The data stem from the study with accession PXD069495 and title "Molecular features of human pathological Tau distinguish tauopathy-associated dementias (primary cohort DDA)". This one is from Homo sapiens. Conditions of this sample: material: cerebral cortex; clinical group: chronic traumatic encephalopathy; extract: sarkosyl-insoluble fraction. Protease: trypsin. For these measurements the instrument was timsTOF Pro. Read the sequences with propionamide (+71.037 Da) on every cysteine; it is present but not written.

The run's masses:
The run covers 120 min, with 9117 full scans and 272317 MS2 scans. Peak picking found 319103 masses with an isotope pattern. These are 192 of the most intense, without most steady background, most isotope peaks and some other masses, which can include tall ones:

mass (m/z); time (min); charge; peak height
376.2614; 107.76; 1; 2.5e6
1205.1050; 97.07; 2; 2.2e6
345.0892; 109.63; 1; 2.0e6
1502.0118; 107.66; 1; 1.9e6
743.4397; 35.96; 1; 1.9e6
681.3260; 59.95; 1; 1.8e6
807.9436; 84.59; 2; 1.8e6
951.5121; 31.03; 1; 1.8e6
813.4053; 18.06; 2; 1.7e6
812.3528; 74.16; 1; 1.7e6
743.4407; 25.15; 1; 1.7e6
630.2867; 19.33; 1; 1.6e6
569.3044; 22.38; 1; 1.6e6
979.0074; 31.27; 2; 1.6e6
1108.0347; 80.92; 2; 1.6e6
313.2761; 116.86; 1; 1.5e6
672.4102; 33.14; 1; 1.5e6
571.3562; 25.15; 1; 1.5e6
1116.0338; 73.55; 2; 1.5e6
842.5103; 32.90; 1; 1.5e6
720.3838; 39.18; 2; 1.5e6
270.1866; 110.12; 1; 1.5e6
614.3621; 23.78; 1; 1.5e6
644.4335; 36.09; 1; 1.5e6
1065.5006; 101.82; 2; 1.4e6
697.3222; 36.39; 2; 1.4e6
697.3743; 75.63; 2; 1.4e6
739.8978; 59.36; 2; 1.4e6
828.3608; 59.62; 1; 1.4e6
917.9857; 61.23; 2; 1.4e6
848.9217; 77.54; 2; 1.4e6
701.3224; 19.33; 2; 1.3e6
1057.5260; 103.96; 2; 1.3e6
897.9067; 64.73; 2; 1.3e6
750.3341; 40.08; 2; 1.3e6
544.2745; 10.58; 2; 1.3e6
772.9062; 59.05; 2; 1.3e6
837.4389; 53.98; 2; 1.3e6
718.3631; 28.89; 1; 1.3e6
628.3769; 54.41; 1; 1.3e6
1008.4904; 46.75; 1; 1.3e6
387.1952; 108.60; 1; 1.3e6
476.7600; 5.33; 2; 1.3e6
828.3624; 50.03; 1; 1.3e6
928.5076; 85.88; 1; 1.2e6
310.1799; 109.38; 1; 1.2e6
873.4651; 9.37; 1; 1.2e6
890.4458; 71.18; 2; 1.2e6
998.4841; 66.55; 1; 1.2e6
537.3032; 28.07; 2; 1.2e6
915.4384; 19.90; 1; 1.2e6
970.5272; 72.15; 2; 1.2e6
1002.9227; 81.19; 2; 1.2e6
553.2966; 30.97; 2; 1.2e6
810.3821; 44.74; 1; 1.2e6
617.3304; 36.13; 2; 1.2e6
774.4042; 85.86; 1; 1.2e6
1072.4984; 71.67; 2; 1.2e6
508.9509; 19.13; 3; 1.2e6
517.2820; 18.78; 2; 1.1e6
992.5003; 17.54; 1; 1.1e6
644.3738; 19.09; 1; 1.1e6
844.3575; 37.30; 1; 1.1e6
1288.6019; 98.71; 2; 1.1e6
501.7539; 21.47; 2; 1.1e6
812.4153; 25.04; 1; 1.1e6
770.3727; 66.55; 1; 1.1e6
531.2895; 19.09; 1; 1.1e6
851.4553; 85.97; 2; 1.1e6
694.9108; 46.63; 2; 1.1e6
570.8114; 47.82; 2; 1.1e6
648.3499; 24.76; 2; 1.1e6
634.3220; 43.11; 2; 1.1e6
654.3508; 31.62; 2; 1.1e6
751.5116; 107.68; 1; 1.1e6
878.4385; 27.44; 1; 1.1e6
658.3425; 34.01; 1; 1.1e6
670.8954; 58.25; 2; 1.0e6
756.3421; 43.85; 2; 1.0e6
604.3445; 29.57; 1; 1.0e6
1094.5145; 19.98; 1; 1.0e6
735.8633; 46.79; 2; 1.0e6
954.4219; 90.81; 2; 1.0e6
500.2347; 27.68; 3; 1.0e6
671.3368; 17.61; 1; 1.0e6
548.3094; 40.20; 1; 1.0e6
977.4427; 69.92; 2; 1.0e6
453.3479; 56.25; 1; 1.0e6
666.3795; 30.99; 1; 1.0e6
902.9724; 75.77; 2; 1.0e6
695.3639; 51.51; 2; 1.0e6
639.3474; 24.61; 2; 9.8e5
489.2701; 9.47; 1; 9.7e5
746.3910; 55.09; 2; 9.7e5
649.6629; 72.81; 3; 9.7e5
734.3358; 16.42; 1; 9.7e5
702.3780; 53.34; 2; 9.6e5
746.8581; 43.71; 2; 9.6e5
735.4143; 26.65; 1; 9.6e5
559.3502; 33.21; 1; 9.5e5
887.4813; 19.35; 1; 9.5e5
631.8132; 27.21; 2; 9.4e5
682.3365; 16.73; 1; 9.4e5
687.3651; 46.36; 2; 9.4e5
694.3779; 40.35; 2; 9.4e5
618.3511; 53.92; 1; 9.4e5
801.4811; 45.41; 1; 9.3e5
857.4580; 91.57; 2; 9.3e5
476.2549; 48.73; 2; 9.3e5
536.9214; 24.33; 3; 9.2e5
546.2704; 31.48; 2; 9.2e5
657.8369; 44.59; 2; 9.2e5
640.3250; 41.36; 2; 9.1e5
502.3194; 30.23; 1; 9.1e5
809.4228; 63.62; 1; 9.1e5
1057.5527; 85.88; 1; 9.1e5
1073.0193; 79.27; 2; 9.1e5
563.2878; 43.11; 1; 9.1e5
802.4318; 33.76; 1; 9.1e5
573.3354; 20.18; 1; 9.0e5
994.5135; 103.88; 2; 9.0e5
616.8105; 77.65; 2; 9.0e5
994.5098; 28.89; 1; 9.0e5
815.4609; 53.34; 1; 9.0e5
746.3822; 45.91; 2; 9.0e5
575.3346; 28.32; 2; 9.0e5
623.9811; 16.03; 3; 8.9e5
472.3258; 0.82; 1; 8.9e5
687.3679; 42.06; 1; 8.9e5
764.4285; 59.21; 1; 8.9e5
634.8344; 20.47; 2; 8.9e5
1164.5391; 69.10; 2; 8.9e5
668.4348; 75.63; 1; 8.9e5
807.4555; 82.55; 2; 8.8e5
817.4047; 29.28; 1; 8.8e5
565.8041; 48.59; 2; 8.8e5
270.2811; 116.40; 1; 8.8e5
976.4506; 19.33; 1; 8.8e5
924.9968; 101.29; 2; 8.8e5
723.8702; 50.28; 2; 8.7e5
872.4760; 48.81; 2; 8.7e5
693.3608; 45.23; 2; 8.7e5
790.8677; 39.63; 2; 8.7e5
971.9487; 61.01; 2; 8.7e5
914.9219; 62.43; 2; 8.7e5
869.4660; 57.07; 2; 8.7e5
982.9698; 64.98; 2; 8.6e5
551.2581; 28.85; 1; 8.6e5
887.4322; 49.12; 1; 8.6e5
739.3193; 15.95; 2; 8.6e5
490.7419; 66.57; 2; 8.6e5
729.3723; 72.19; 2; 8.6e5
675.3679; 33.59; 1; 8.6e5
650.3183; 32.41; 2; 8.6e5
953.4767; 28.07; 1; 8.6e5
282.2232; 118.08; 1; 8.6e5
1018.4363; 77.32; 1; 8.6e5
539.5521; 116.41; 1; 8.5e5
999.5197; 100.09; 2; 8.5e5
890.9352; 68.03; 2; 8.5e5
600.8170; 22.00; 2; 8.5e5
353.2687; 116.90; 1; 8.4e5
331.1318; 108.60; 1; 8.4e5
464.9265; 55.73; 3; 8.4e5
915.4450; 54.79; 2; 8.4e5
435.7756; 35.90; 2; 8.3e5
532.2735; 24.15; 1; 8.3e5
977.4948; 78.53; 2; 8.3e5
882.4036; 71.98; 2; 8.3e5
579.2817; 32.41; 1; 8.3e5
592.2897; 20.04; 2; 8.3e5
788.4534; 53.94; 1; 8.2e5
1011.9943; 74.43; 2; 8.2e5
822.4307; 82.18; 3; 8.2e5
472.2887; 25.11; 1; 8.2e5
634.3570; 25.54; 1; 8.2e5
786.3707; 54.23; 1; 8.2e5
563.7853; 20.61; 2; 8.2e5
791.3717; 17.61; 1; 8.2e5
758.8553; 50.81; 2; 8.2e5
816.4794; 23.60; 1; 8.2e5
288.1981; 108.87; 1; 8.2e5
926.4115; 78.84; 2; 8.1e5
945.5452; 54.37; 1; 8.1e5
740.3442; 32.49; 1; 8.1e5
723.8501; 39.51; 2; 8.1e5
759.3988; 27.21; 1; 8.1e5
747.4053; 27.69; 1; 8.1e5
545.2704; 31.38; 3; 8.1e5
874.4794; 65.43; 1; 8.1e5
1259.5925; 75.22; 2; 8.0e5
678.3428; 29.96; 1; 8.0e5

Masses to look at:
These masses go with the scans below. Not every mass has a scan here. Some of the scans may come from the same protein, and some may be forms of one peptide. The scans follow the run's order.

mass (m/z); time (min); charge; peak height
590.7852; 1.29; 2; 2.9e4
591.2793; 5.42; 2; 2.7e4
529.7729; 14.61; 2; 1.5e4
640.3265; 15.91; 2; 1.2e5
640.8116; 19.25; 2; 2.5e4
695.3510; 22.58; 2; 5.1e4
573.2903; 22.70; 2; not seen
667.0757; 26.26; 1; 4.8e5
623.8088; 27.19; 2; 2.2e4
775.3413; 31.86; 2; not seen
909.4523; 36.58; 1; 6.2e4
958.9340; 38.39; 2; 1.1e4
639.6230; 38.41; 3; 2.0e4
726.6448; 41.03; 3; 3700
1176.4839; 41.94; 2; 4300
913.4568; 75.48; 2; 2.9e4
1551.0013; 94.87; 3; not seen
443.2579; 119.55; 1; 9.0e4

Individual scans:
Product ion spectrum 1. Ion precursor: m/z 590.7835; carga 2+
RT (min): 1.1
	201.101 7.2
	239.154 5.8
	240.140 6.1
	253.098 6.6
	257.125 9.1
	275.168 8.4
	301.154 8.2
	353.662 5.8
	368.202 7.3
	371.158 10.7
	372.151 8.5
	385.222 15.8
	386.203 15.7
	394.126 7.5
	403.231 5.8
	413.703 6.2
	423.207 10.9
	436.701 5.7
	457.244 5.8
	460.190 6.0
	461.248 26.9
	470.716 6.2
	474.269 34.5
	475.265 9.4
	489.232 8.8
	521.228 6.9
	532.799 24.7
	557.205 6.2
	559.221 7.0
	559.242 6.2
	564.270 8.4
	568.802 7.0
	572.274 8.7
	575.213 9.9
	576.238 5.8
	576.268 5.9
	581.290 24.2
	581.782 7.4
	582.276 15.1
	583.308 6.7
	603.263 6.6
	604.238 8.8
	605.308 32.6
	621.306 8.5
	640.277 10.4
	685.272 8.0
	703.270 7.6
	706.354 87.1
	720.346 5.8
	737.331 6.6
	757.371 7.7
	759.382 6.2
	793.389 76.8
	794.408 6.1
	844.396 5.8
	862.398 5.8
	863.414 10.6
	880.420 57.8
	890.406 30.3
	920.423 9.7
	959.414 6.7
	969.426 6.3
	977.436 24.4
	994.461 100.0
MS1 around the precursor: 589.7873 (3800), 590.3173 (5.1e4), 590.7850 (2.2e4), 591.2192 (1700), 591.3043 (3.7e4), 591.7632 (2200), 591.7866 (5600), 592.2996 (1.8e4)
Fragment annotation: 275.168 y2 +QK | 403.231 y3 +Q | 474.269 y4 +A | 605.308 y5 +M | 706.354 y6 +T | 793.389 y7 +S | 880.420 y8 +S | 994.461 y9 +N | 301.154 b3 +SVN | 576.268 b6 +SST | 385.222 y3-18 | 386.203 y3-17 | 457.244 y4-17 | 862.398 y8-18 | 977.436 y9-17 | 371.158 b4-17 | 559.242 b6-17 | 581.782 precursor-18^2 | 582.276 precursor-17^2 | 257.125 int. QQ
Leading candidate: SVNSSTMAQQK
Confidence: high
Alternatives: none
Source protein: a variant or close relative of Septin-7 (SEPTIN7, Q16181)

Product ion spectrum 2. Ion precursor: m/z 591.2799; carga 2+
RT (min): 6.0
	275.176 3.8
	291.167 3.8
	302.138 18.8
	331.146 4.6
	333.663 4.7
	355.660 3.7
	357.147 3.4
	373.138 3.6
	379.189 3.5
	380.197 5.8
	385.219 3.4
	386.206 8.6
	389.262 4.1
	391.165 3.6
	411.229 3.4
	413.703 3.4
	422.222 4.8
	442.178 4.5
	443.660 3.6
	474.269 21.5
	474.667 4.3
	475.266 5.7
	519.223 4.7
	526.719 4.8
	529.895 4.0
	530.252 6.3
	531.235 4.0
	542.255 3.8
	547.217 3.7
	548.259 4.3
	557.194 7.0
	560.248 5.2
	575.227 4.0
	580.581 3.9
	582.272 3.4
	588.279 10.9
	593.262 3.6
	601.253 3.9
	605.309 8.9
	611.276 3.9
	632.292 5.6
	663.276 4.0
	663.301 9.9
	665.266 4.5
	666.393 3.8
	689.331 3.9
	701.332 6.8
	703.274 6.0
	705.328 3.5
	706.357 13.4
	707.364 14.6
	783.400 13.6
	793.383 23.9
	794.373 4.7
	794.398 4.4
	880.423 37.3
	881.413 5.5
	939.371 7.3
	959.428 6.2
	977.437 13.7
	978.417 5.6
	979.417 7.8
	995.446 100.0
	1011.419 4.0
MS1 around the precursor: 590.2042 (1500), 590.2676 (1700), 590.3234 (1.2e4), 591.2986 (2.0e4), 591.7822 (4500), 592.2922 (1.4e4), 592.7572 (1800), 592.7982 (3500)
Compared with scan 1, this peptide measures about 0.99 Da heavier. Recurring here: scan 1's y2, y4, y5, y6, y7 and y8. Shifted by that mass: scan 1's y9 to 995.446.
Fragment annotation: 275.176 y2 +QK | 474.269 y4 +AQ | 605.309 y5 +M | 706.357 y6 +T | 793.383 y7 +S | 880.423 y8 +S | 995.446 y9 +N[Deamidated] | 302.138 b3 +SVN[Deamidated] | 385.219 y3-18 | 386.206 y3-17 | 588.279 y5-17 | 689.331 y6-17 | 977.437 y9-18 | 978.417 y9-17 | 582.272 precursor-18^2 | 331.146 int. MAQ | 391.165 int. STMA
Leading candidate: SVN[Deamidated]SSTMAQQK
Confidence: high
Alternatives: none
Source protein: a variant or close relative of Septin-7 (SEPTIN7, Q16181)

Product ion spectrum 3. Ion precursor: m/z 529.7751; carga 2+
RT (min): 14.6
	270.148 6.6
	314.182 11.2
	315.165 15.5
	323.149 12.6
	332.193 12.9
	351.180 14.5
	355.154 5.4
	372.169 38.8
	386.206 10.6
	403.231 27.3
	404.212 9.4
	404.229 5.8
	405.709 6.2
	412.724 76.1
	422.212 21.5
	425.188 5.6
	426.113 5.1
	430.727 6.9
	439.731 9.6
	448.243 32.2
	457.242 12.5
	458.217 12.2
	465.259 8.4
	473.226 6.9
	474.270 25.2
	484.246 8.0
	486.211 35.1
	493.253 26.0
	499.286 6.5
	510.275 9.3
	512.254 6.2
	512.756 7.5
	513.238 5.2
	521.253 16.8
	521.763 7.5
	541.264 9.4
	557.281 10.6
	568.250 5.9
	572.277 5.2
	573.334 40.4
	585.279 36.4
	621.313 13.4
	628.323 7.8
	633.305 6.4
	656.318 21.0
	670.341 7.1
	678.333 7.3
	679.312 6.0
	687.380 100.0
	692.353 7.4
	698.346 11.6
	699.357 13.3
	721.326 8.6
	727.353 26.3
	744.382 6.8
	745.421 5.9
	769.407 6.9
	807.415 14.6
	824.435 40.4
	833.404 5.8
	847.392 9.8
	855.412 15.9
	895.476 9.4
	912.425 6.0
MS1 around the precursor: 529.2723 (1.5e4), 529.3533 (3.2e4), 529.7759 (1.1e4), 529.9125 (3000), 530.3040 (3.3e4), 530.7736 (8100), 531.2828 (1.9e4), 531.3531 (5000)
Fragment annotation: 332.193 y3 +QGK | 403.231 y4 +A | 474.270 y5 +A | 573.334 y6 +V | 687.380 y7 +N | 824.435 y8 +H | 412.724 y8^2 | 895.476 y9 +A | 448.243 y9^2 | 372.169 b3 +YAH | 486.211 b4 +N | 585.279 b5 +V | 656.318 b6 +A | 727.353 b7 +A | 855.412 b8 +Q | 912.425 b9 +G | 314.182 y3-18 | 315.165 y3-17 | 386.206 y4-17 | 457.242 y5-17 | 807.415 y8-17 | 404.212 y8-17^2 | 439.731 y9-17^2 | 568.250 b5-17 | 458.217 a4 | 557.281 a5 | 628.323 a6 | 699.357 a7 | 323.149 int. AHN | 351.180 int. HNV | 422.212 int. AHNV
Leading candidate: YAHNVAAQGK
Confidence: high
Alternatives: none
Source protein: Rab GDP dissociation inhibitor alpha (GDI1, P31150)

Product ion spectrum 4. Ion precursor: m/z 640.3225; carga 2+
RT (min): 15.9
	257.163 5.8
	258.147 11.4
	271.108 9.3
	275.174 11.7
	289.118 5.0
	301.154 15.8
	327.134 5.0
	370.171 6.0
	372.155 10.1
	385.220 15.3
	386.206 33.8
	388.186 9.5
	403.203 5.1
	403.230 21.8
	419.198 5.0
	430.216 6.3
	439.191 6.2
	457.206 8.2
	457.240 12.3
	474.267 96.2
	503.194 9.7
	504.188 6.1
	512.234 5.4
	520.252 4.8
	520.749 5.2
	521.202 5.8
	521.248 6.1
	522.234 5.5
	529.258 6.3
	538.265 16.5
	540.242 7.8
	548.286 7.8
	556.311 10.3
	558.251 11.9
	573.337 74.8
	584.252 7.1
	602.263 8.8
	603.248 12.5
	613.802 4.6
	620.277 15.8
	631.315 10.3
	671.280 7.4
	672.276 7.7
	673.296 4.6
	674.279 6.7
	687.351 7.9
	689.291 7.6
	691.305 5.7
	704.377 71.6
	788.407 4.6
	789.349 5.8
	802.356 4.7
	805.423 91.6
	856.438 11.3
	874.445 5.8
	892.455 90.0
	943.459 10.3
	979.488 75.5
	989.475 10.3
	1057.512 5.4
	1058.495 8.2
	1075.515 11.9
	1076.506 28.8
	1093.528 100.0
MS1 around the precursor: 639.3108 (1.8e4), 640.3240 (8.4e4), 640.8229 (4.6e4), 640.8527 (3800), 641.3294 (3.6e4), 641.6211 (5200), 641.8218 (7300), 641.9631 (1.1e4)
Fragment annotation: 275.174 y2 +QK | 403.230 y3 +Q | 474.267 y4 +A | 573.337 y5 +V | 704.377 y6 +M | 805.423 y7 +T | 892.455 y8 +S | 979.488 y9 +S | 1093.528 y10 +N | 301.154 b3 +SVN | 388.186 b4 +S | 257.163 y2-18 | 258.147 y2-17 | 385.220 y3-18 | 386.206 y3-17 | 457.240 y4-17 | 556.311 y5-17 | 687.351 y6-17 | 788.407 y7-17 | 874.445 y8-18 | 1075.515 y10-18 | 1076.506 y10-17 | 538.265 y10-18^2 | 370.171 b4-18 | 457.206 b5-18 | 558.251 b6-18 | 689.291 b7-18 | 789.349 b8-17 | 631.315 precursor-18^2 | 403.203 int. TMVA | 419.198 int. STMV | 430.216 int. MVAQ
Leading candidate: SVNSSTMVAQQK
Confidence: high
Alternatives: none
Source protein: Septin-7 (SEPTIN7, Q16181)

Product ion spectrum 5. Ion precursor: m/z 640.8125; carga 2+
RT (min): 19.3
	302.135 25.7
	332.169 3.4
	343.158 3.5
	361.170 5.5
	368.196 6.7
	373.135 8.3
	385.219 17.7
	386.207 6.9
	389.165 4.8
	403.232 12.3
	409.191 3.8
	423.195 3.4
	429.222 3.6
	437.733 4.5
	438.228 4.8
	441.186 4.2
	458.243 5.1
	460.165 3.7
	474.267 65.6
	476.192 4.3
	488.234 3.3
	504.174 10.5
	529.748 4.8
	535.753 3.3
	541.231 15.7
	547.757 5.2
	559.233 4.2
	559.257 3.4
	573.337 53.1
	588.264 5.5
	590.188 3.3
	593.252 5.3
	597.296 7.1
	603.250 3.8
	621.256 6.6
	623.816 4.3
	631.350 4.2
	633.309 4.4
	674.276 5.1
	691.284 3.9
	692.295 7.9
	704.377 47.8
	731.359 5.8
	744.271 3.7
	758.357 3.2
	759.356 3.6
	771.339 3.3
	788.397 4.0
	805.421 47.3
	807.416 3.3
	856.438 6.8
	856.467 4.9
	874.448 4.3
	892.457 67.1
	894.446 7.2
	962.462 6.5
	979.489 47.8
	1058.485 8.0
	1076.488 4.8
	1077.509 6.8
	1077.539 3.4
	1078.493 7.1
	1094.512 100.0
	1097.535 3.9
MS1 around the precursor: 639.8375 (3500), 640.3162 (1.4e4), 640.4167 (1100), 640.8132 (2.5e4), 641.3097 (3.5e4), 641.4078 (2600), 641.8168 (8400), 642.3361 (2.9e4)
Against scan 4, the neutral mass is about 0.98 Da heavier. Shared peaks include scan 4's y3, y4, y5, y6, y7, y8 and y9. Shifted by that mass: scan 4's b3 to 302.135, b4 to 389.165, y10 to 1094.512.
Fragment annotation: 403.232 y3 +QQK | 474.267 y4 +A | 573.337 y5 +V | 704.377 y6 +M | 805.421 y7 +T | 892.457 y8 +S | 979.489 y9 +S | 1094.512 y10 +N[Deamidated] | 547.757 y10^2 | 597.296 y11^2 +V | 302.135 b3 +SVN[Deamidated] | 389.165 b4 +S | 476.192 b5 +S | 385.219 y3-18 | 386.207 y3-17 | 788.397 y7-17 | 874.448 y8-18 | 437.733 y8-18^2 | 962.462 y9-17 | 559.233 b6-18 | 361.170 a4
Leading candidate: SVN[Deamidated]SSTMVAQQK
Confidence: high
Alternatives: none
Source protein: Septin-7 (SEPTIN7, Q16181)

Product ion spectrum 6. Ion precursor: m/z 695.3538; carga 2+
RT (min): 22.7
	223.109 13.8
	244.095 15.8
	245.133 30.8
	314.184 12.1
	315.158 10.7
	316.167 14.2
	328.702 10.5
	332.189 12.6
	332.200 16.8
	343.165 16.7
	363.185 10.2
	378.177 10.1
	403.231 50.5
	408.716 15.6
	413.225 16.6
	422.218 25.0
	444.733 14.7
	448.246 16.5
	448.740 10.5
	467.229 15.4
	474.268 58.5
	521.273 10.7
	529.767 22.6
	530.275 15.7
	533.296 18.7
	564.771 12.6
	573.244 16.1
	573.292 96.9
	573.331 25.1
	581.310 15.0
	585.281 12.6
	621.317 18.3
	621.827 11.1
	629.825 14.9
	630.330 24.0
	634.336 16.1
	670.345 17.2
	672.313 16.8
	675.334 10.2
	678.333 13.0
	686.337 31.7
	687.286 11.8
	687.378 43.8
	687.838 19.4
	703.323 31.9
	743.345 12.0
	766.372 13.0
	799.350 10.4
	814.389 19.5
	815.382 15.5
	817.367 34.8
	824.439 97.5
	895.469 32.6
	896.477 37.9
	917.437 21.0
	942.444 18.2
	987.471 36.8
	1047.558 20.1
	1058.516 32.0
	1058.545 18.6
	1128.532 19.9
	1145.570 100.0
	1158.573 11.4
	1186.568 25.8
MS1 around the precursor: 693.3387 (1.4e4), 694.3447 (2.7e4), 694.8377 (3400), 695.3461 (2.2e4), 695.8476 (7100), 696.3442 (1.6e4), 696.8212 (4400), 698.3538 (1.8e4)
Relative to scan 3, the neutral mass is about 331.16 Da heavier. Recurring here: that scan's y3, y4, y5, y6, y7, y8, y9 and y9^2. Moved by the same mass: that scan's b3 to 703.323 (b6 here), b4 to 817.367 (b7 here), b6 to 987.471 (b9 here), b7 to 1058.516 (b10 here), b8 to 1186.568 (b11 here).
Fragment annotation: 332.189 y3 +QGK | 403.231 y4 +A | 474.268 y5 +A | 573.331 y6 +V | 687.378 y7 +N | 824.439 y8 +H | 895.469 y9 +A | 448.246 y9^2 | 1058.545 y10 +Y | 1145.570 y11 +S | 573.292 y11^2 | 629.825 y12^2 +I | 245.133 b2 +MI | 703.323 b6 | 817.367 b7 +N | 987.471 b9 +VA | 1058.516 b10 +A | 529.767 b10^2 | 1186.568 b11 +Q | 314.184 y3-18 | 670.345 y7-17 | 1128.532 y11-17 | 564.771 y11-17^2 | 621.317 y12-17^2 | 343.165 b6-18^2 | 799.350 b7-18 | 585.281 b11-17^2 | 675.334 a6 | 1158.573 a11 | 686.337 precursor-18^2 | 422.218 int. AHNV
Leading candidate: MISYAHNVAAQGK
Confidence: high
Alternatives: none
Source protein: Rab GDP dissociation inhibitor alpha (GDI1, P31150)

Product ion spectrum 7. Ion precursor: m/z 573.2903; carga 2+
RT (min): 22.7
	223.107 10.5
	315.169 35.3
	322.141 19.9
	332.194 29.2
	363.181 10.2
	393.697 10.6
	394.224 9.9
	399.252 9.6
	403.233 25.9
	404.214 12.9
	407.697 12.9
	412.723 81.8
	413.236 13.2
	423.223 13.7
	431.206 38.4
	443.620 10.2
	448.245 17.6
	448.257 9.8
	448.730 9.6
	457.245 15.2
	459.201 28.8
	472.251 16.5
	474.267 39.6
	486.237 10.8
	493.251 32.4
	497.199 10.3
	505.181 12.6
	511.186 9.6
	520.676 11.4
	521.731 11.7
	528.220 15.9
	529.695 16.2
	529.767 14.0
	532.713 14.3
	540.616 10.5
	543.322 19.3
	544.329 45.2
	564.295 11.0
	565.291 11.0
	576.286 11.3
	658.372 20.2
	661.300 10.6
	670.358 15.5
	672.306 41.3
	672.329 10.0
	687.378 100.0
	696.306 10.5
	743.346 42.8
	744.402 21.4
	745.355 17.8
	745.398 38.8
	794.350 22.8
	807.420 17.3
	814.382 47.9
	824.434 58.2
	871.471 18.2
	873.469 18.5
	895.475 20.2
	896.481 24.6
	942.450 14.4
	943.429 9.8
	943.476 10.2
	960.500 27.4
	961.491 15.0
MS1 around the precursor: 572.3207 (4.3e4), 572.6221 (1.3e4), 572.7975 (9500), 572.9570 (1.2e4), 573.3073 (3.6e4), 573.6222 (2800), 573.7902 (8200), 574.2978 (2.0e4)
Compared with scan 3, this peptide measures about 87.03 Da heavier. Shared peaks include that scan's y3, y4, y5, y7, y8, y8^2, y9 and y9^2. Shifted by that mass: scan 3's b3 to 459.201 (b4 here), b5 to 672.306 (b6 here), b6 to 743.346 (b7 here), b7 to 814.382 (b8 here), b8 to 942.450 (b9 here).
Fragment annotation: 332.194 y3 +QGK | 403.233 y4 +A | 474.267 y5 +A | 687.378 y7 +NV | 824.434 y8 +H | 412.723 y8^2 | 895.475 y9 +A | 448.245 y9^2 | 529.767 y10^2 +Y | 322.141 b3 +SYA | 459.201 b4 +H | 672.306 b6 +NV | 743.346 b7 +A | 814.382 b8 +A | 407.697 b8^2 | 942.450 b9 +Q | 315.169 y3-17 | 457.245 y5-17 | 670.358 y7-17 | 807.420 y8-17 | 404.214 y8-17^2 | 223.107 a2 | 431.206 a4
Leading candidate: SYAHNVAAQGK
Confidence: high
Alternatives: none
Source protein: Rab GDP dissociation inhibitor alpha (GDI1, P31150)

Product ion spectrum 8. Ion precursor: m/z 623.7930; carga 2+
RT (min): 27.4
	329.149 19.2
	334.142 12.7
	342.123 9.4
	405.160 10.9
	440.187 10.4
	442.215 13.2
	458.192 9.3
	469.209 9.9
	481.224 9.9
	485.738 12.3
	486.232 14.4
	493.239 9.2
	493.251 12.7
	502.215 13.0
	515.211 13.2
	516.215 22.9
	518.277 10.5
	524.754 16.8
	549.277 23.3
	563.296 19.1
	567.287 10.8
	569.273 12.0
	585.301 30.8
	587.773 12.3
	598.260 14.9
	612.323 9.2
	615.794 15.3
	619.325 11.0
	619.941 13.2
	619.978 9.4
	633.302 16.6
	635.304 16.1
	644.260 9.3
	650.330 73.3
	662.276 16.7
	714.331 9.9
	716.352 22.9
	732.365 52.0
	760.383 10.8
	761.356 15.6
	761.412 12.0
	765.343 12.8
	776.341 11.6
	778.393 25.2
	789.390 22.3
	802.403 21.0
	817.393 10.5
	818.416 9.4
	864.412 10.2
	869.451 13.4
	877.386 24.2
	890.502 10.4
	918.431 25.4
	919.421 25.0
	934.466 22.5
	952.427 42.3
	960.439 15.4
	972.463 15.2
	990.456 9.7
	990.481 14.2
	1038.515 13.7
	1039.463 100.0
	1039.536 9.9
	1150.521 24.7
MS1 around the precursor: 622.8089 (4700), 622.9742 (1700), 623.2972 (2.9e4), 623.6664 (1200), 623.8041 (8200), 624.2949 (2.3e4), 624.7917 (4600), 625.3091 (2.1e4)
Fragment annotation: 329.149 y3 +AE[Dehydrated]Q | 458.192 y4 +E | 515.211 y5 +G | 662.276 y6 +F | 761.356 y7 +V | 486.232 b4 | 585.301 b5 +V | 732.365 b6 +F | 789.390 b7 +G | 918.431 b8 +E | 644.260 y6-18 | 469.209 b4-17 | 567.287 b5-18 | 334.142 int. FGE
Leading candidate: KQNDVFGEAE[Dehydrated]Q
Confidence: fairly high
Alternatives: none
Source protein: Rab GDP dissociation inhibitor alpha (GDI1, P31150)

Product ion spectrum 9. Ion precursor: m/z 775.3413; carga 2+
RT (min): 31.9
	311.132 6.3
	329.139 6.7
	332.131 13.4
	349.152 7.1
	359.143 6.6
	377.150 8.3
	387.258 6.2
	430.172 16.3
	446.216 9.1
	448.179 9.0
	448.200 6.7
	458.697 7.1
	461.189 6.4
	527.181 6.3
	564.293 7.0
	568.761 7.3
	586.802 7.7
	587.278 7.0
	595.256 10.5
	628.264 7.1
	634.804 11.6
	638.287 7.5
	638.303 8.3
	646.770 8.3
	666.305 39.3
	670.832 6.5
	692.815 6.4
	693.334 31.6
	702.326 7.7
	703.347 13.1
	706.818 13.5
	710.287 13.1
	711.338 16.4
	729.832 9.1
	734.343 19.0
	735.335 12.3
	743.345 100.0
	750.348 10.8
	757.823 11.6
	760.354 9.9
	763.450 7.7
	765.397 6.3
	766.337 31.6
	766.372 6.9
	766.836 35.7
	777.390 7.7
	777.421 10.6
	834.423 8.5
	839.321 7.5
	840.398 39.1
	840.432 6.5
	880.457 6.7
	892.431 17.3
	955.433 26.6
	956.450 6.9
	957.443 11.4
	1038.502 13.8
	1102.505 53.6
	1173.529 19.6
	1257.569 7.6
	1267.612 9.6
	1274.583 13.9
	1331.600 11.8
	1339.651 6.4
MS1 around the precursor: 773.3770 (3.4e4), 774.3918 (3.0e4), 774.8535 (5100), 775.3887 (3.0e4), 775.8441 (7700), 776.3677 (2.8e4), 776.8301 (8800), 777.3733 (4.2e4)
Fragment annotation: 564.293 y4 | 693.334 y5 +E | 840.398 y6 +F | 955.433 y7 +D | 1102.505 y8 +F | 1173.529 y9 +A | 587.278 y9^2 | 1274.583 y10 +T | 1331.600 y11 +G | 666.305 y11^2 | 377.150 b4 | 448.179 b5 +A | 595.256 b6 +F | 710.287 b7 +D | 1038.502 y8-64 | 1257.569 y10-17 | 1267.612 y11-64 | 692.815 y12-18^2 | 359.143 b4-18 | 430.172 b5-18 | 349.152 a4 | 743.345 precursor-64^2 | 766.337 precursor-18^2 | 766.836 precursor-17^2
Leading candidate: M[Oxidation]AGTAFDFENM[Oxidation]KR
Confidence: high
Alternatives: none
Source protein: Rab GDP dissociation inhibitor alpha (GDI1, P31150)

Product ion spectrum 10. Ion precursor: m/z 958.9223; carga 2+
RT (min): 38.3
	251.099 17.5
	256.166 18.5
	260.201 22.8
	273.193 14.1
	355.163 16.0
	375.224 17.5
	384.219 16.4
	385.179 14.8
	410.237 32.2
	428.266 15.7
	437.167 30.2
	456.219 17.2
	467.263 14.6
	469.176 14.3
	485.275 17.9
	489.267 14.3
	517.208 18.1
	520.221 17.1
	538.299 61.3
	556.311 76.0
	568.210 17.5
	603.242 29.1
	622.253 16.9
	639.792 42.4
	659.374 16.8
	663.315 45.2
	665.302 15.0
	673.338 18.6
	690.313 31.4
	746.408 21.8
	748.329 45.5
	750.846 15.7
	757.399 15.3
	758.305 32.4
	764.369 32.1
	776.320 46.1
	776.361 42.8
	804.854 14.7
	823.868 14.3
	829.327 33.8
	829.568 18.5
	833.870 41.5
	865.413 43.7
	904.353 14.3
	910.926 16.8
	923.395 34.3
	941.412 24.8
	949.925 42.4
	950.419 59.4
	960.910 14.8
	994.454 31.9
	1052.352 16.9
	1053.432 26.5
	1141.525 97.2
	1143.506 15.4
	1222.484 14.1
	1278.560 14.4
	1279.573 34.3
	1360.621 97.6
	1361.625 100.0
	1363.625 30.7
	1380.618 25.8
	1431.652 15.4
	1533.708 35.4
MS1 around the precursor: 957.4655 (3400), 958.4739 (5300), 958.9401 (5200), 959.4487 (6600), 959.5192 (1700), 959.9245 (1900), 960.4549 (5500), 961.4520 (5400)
Fragment annotation: 260.201 y2 +IK | 375.224 y3 +D | 489.267 y4 +N | 663.315 y5 +C | 764.369 y6 +T | 865.413 y7 +T | 994.454 y8 +E | 1141.525 y9 +F | 1278.560 y10 +H | 639.792 y10^2 | 690.313 y11^2 +T | 776.361 y13^2 +AT | 833.870 y14^2 +D | 251.099 b2 +SY | 437.167 b4 +DA | 776.320 b7 +TTH | 923.395 b8 +F | 829.327 b14^2 | 1361.625 y11-18 | 1533.708 y13-18 | 758.305 b7-18 | 748.329 a7 | 949.925 precursor-18^2 | 950.419 precursor-17^2 | 517.208 int. CNDI
Leading candidate: SYDATTHFETTCNDIK
Confidence: high
Alternatives: none
Source protein: Rab GDP dissociation inhibitor alpha (GDI1, P31150)

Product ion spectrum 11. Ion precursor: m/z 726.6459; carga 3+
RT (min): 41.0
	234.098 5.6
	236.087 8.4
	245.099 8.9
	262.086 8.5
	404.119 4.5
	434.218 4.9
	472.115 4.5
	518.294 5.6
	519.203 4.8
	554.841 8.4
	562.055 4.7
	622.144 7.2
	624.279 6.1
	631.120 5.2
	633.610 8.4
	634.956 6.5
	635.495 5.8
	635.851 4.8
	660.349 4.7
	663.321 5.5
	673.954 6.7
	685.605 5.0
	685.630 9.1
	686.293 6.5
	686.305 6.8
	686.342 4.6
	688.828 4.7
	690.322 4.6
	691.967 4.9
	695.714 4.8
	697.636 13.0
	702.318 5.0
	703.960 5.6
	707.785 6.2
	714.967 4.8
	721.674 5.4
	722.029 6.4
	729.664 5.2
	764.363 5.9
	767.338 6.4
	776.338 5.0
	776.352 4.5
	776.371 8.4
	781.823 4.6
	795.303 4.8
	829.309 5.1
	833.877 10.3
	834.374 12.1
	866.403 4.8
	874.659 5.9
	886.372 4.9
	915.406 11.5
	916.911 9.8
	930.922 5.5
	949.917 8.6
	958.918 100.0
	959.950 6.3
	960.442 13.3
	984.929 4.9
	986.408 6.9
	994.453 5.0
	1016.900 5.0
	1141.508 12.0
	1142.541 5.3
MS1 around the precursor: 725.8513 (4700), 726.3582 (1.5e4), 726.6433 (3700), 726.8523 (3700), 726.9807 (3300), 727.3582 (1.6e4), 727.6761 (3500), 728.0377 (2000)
Against scan 10, this peptide measures about 261.09 Da heavier. The peaks in common include scan 10's y5, y6, y8, y9, y11^2, y13^2 and y14^2.
Fragment annotation: 663.321 y5 | 764.363 y6 +T | 994.453 y8 +ET | 1141.508 y9 +F | 690.322 y11^2 +TH | 776.352 y13^2 +AT | 833.877 y14^2 +D | 915.406 y15^2 +Y | 958.918 y16^2 +S | 697.636 y17^3 +C | 262.086 b2 +SC | 519.203 b9^2 | 707.785 b12^2 +FET | 949.917 y16-18^2 | 834.374 y14^2 M+1
Leading candidate: SCSYDATTHFETTCNDIK
Confidence: high
Alternatives: none
Source protein: Rab GDP dissociation inhibitor alpha (GDI1, P31150)

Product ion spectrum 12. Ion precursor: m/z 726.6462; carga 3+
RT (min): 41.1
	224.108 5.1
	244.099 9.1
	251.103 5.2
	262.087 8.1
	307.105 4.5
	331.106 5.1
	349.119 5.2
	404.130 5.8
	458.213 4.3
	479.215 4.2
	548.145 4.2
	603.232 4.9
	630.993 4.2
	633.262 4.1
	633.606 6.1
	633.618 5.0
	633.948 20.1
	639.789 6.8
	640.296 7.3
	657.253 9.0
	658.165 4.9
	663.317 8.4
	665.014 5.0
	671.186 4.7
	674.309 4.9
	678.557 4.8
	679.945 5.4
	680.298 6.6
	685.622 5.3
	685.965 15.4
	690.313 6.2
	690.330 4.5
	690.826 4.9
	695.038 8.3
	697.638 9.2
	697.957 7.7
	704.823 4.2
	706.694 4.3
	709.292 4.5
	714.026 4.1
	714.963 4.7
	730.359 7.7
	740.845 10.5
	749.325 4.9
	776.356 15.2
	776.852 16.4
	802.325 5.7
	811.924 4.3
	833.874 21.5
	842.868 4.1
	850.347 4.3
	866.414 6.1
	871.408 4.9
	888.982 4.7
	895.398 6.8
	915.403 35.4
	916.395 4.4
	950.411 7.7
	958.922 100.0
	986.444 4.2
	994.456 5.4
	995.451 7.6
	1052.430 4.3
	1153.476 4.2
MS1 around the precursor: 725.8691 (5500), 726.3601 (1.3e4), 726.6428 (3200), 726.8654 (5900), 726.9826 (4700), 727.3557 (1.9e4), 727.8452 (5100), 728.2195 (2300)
Same precursor as scan 11 and at about the same time. Shared peaks include scan 11's y5, y8, y11^2, y13^2, y14^2, y15^2, y16^2 and y17^3.
Fragment annotation: 663.317 y5 | 994.456 y8 +ETT | 639.789 y10^2 +HF | 690.313 y11^2 +T | 740.845 y12^2 +T | 776.356 y13^2 +A | 833.874 y14^2 +D | 915.403 y15^2 +Y | 958.922 y16^2 +S | 697.638 y17^3 +C | 262.087 b2 +SC | 349.119 b3 +S | 657.253 b11^2 | 950.411 y16-17^2 | 331.106 b3-18 | 251.103 int. SY | 479.215 int. FETT | 640.296 y10^2 M+1 | 776.852 y13^2 M+1
Leading candidate: SCSYDATTHFETTCNDIK
Confidence: high
Alternatives: none
Source protein: Rab GDP dissociation inhibitor alpha (GDI1, P31150)

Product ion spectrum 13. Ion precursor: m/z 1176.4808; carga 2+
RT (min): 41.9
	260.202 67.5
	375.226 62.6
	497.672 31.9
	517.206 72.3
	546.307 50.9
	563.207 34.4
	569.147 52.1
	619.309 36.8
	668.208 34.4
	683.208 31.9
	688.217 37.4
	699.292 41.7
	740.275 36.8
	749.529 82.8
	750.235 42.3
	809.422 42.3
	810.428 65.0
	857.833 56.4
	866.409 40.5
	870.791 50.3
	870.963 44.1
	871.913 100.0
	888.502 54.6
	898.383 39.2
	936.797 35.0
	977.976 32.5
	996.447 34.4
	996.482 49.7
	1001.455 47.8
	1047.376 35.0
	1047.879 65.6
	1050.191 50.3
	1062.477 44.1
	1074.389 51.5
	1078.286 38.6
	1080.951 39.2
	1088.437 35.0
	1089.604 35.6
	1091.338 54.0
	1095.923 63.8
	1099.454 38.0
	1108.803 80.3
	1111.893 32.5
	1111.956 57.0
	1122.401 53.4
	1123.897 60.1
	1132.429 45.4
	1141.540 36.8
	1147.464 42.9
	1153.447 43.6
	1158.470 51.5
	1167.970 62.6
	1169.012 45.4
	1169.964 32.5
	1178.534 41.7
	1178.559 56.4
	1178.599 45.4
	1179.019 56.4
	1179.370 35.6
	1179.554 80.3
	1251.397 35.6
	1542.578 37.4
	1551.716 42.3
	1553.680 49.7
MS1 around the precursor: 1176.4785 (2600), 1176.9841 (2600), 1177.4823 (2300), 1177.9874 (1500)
Fragment annotation: 375.226 y3 +DIK | 1141.540 y9 | 1551.716 y13 | 1074.389 b9 | 1080.951 y18-17^2 | 668.208 b5-18 | 1167.970 precursor-17^2
Leading candidate: CSCSYDATTHFETTCNDIK
Confidence: low
Alternatives: none
Source protein: Rab GDP dissociation inhibitor alpha (GDI1, P31150), if the peptide is right

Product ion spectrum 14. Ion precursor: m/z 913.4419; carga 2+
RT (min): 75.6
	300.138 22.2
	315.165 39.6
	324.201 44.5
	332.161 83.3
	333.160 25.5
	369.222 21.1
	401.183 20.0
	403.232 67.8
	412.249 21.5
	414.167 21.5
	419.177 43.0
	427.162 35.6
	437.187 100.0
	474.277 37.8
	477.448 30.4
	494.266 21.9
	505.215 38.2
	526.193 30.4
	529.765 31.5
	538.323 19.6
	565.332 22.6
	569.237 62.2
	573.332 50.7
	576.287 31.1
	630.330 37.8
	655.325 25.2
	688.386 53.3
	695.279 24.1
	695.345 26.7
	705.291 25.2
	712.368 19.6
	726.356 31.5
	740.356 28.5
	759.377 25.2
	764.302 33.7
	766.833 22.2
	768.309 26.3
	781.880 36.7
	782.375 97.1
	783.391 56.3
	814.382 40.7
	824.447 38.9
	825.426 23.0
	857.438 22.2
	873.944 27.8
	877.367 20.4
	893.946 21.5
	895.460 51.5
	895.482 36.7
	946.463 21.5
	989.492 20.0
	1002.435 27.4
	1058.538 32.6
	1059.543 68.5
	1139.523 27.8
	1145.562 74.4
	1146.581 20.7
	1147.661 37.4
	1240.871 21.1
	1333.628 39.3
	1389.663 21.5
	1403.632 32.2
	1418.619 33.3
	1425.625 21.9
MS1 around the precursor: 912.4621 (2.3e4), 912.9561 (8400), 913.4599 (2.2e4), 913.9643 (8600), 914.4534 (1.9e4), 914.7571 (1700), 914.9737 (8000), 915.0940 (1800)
Relative to scan 6, this peptide measures about 436.18 Da heavier. The peaks in common include scan 6's y4, y5, y6, y8, y9, y10 and y11. Moved by the same mass: scan 6's b6 to 1139.523 (b9 here).
Fragment annotation: 403.232 y4 | 474.277 y5 +A | 573.332 y6 +V | 824.447 y8 +HN | 895.482 y9 +A | 1058.538 y10 +Y | 529.765 y10^2 | 1145.562 y11 +S | 695.345 y13^2 +MI | 782.375 y14^2 +C | 437.187 b3 +YVC | 1002.435 b8 | 1139.523 b9 +H | 315.165 y3-17 | 419.177 b3-18 | 332.161 int. MIS
Leading candidate: YVCMISYAHNVAAQGK
Confidence: high
Alternatives: none
Source protein: Rab GDP dissociation inhibitor alpha (GDI1, P31150)

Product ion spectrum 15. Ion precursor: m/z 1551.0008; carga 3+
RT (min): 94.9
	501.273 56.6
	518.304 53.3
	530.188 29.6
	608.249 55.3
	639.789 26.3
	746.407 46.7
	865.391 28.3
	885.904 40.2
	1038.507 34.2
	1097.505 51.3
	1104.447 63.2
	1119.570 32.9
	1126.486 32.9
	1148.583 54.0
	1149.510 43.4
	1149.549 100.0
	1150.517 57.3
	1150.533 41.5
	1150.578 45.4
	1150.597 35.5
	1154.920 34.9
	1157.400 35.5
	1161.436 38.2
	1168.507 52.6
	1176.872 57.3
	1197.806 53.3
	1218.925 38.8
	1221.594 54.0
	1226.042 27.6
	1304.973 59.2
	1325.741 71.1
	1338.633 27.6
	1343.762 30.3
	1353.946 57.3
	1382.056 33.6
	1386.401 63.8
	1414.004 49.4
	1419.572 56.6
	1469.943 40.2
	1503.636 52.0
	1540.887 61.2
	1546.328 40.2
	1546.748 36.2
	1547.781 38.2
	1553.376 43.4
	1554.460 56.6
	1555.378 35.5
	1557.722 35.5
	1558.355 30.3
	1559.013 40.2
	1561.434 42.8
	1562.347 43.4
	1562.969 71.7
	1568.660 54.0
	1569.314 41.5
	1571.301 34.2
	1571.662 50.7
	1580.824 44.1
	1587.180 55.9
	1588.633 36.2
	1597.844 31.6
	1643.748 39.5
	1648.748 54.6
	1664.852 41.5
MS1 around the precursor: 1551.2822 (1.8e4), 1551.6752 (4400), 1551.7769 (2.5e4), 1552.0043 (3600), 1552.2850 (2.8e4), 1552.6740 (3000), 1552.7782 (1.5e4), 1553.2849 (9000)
Fragment annotation: 865.391 y7 | 639.789 y10^2 +HFE | 1587.180 y26^2 | 518.304 b5 | 746.407 b7 +DL | 1038.507 b9 +YE | 1648.748 y14-18
Leading candidate: FVAISDLYEPIDDGCESQVFCSCSYDATTHFETTCNDIK
Confidence: low
Alternatives: none
Source protein: Rab GDP dissociation inhibitor alpha (GDI1, P31150), if the peptide is right

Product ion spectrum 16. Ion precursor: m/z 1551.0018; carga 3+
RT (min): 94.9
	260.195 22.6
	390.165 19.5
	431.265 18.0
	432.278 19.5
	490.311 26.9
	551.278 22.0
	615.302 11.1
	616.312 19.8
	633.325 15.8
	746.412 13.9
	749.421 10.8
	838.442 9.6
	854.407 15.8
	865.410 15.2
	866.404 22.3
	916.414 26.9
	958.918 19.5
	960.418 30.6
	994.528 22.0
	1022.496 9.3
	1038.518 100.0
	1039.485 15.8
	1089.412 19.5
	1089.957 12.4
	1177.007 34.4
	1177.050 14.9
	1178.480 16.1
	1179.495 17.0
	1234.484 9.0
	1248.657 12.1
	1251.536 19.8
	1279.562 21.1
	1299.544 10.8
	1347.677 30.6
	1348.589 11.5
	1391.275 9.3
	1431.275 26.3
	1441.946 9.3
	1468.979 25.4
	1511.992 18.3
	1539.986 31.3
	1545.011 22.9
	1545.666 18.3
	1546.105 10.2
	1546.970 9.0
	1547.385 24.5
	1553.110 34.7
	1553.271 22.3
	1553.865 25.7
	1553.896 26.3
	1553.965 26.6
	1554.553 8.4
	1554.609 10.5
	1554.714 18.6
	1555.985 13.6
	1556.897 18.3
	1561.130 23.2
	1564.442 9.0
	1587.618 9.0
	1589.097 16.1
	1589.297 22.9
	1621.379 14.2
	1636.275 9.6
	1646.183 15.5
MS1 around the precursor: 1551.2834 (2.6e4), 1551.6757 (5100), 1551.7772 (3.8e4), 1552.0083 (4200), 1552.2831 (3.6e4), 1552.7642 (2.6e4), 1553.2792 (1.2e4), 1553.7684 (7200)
Fragment annotation: 260.195 y2 +IK | 865.410 y7 | 958.918 y16^2 | 1299.544 y21^2 | 431.265 b4 | 633.325 b6 +SD | 746.412 b7 +L | 1038.518 b9 +YE | 1248.657 b11 +PI | 615.302 b6-18 | 1545.011 precursor-18^3 | 390.165 int. YEP
Leading candidate: FVAISDLYEPIDDGCESQVFCSCSYDATTHFETTCNDIK
Confidence: low
Alternatives: none
Source protein: Rab GDP dissociation inhibitor alpha (GDI1, P31150), if the peptide is right

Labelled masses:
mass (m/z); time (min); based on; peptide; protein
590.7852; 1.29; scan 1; SVNSSTMAQQK; a variant or close relative of SEPTIN7
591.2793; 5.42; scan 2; SVN[Deamidated]SSTMAQQK; a variant or close relative of SEPTIN7
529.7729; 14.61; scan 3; YAHNVAAQGK; GDI1
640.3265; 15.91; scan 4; SVNSSTMVAQQK; SEPTIN7
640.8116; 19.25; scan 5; SVN[Deamidated]SSTMVAQQK; SEPTIN7
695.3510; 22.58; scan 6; MISYAHNVAAQGK; GDI1
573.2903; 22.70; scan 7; SYAHNVAAQGK; GDI1
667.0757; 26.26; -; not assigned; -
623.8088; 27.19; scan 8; KQNDVFGEAE[Dehydrated]Q; GDI1
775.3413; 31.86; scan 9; M[Oxidation]AGTAFDFENM[Oxidation]KR; GDI1
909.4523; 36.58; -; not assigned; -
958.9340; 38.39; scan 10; SYDATTHFETTCNDIK; GDI1
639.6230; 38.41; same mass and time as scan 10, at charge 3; SYDATTHFETTCNDIK; GDI1
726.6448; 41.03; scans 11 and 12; SCSYDATTHFETTCNDIK; GDI1
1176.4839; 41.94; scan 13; CSCSYDATTHFETTCNDIK (only a guess); GDI1, if the peptide is right
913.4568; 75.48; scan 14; YVCMISYAHNVAAQGK; GDI1
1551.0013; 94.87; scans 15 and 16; FVAISDLYEPIDDGCESQVFCSCSYDATTHFETTCNDIK (uncertain); GDI1, if the peptide is right
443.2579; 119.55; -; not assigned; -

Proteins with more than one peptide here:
- Scans 1, 2, 4 and 5: 2 peptides of Septin-7 (SEPTIN7, Q16181) or of its close relatives.
- Scans 3, 6, 7, 8, 9, 10, 11, 12 and 14: 8 peptides of Rab GDP dissociation inhibitor alpha (GDI1, P31150). These scans cover residues 333-348, 401-418 and 424-447 of its 447 residues. Scans 13, 15 and 16 may belong here too.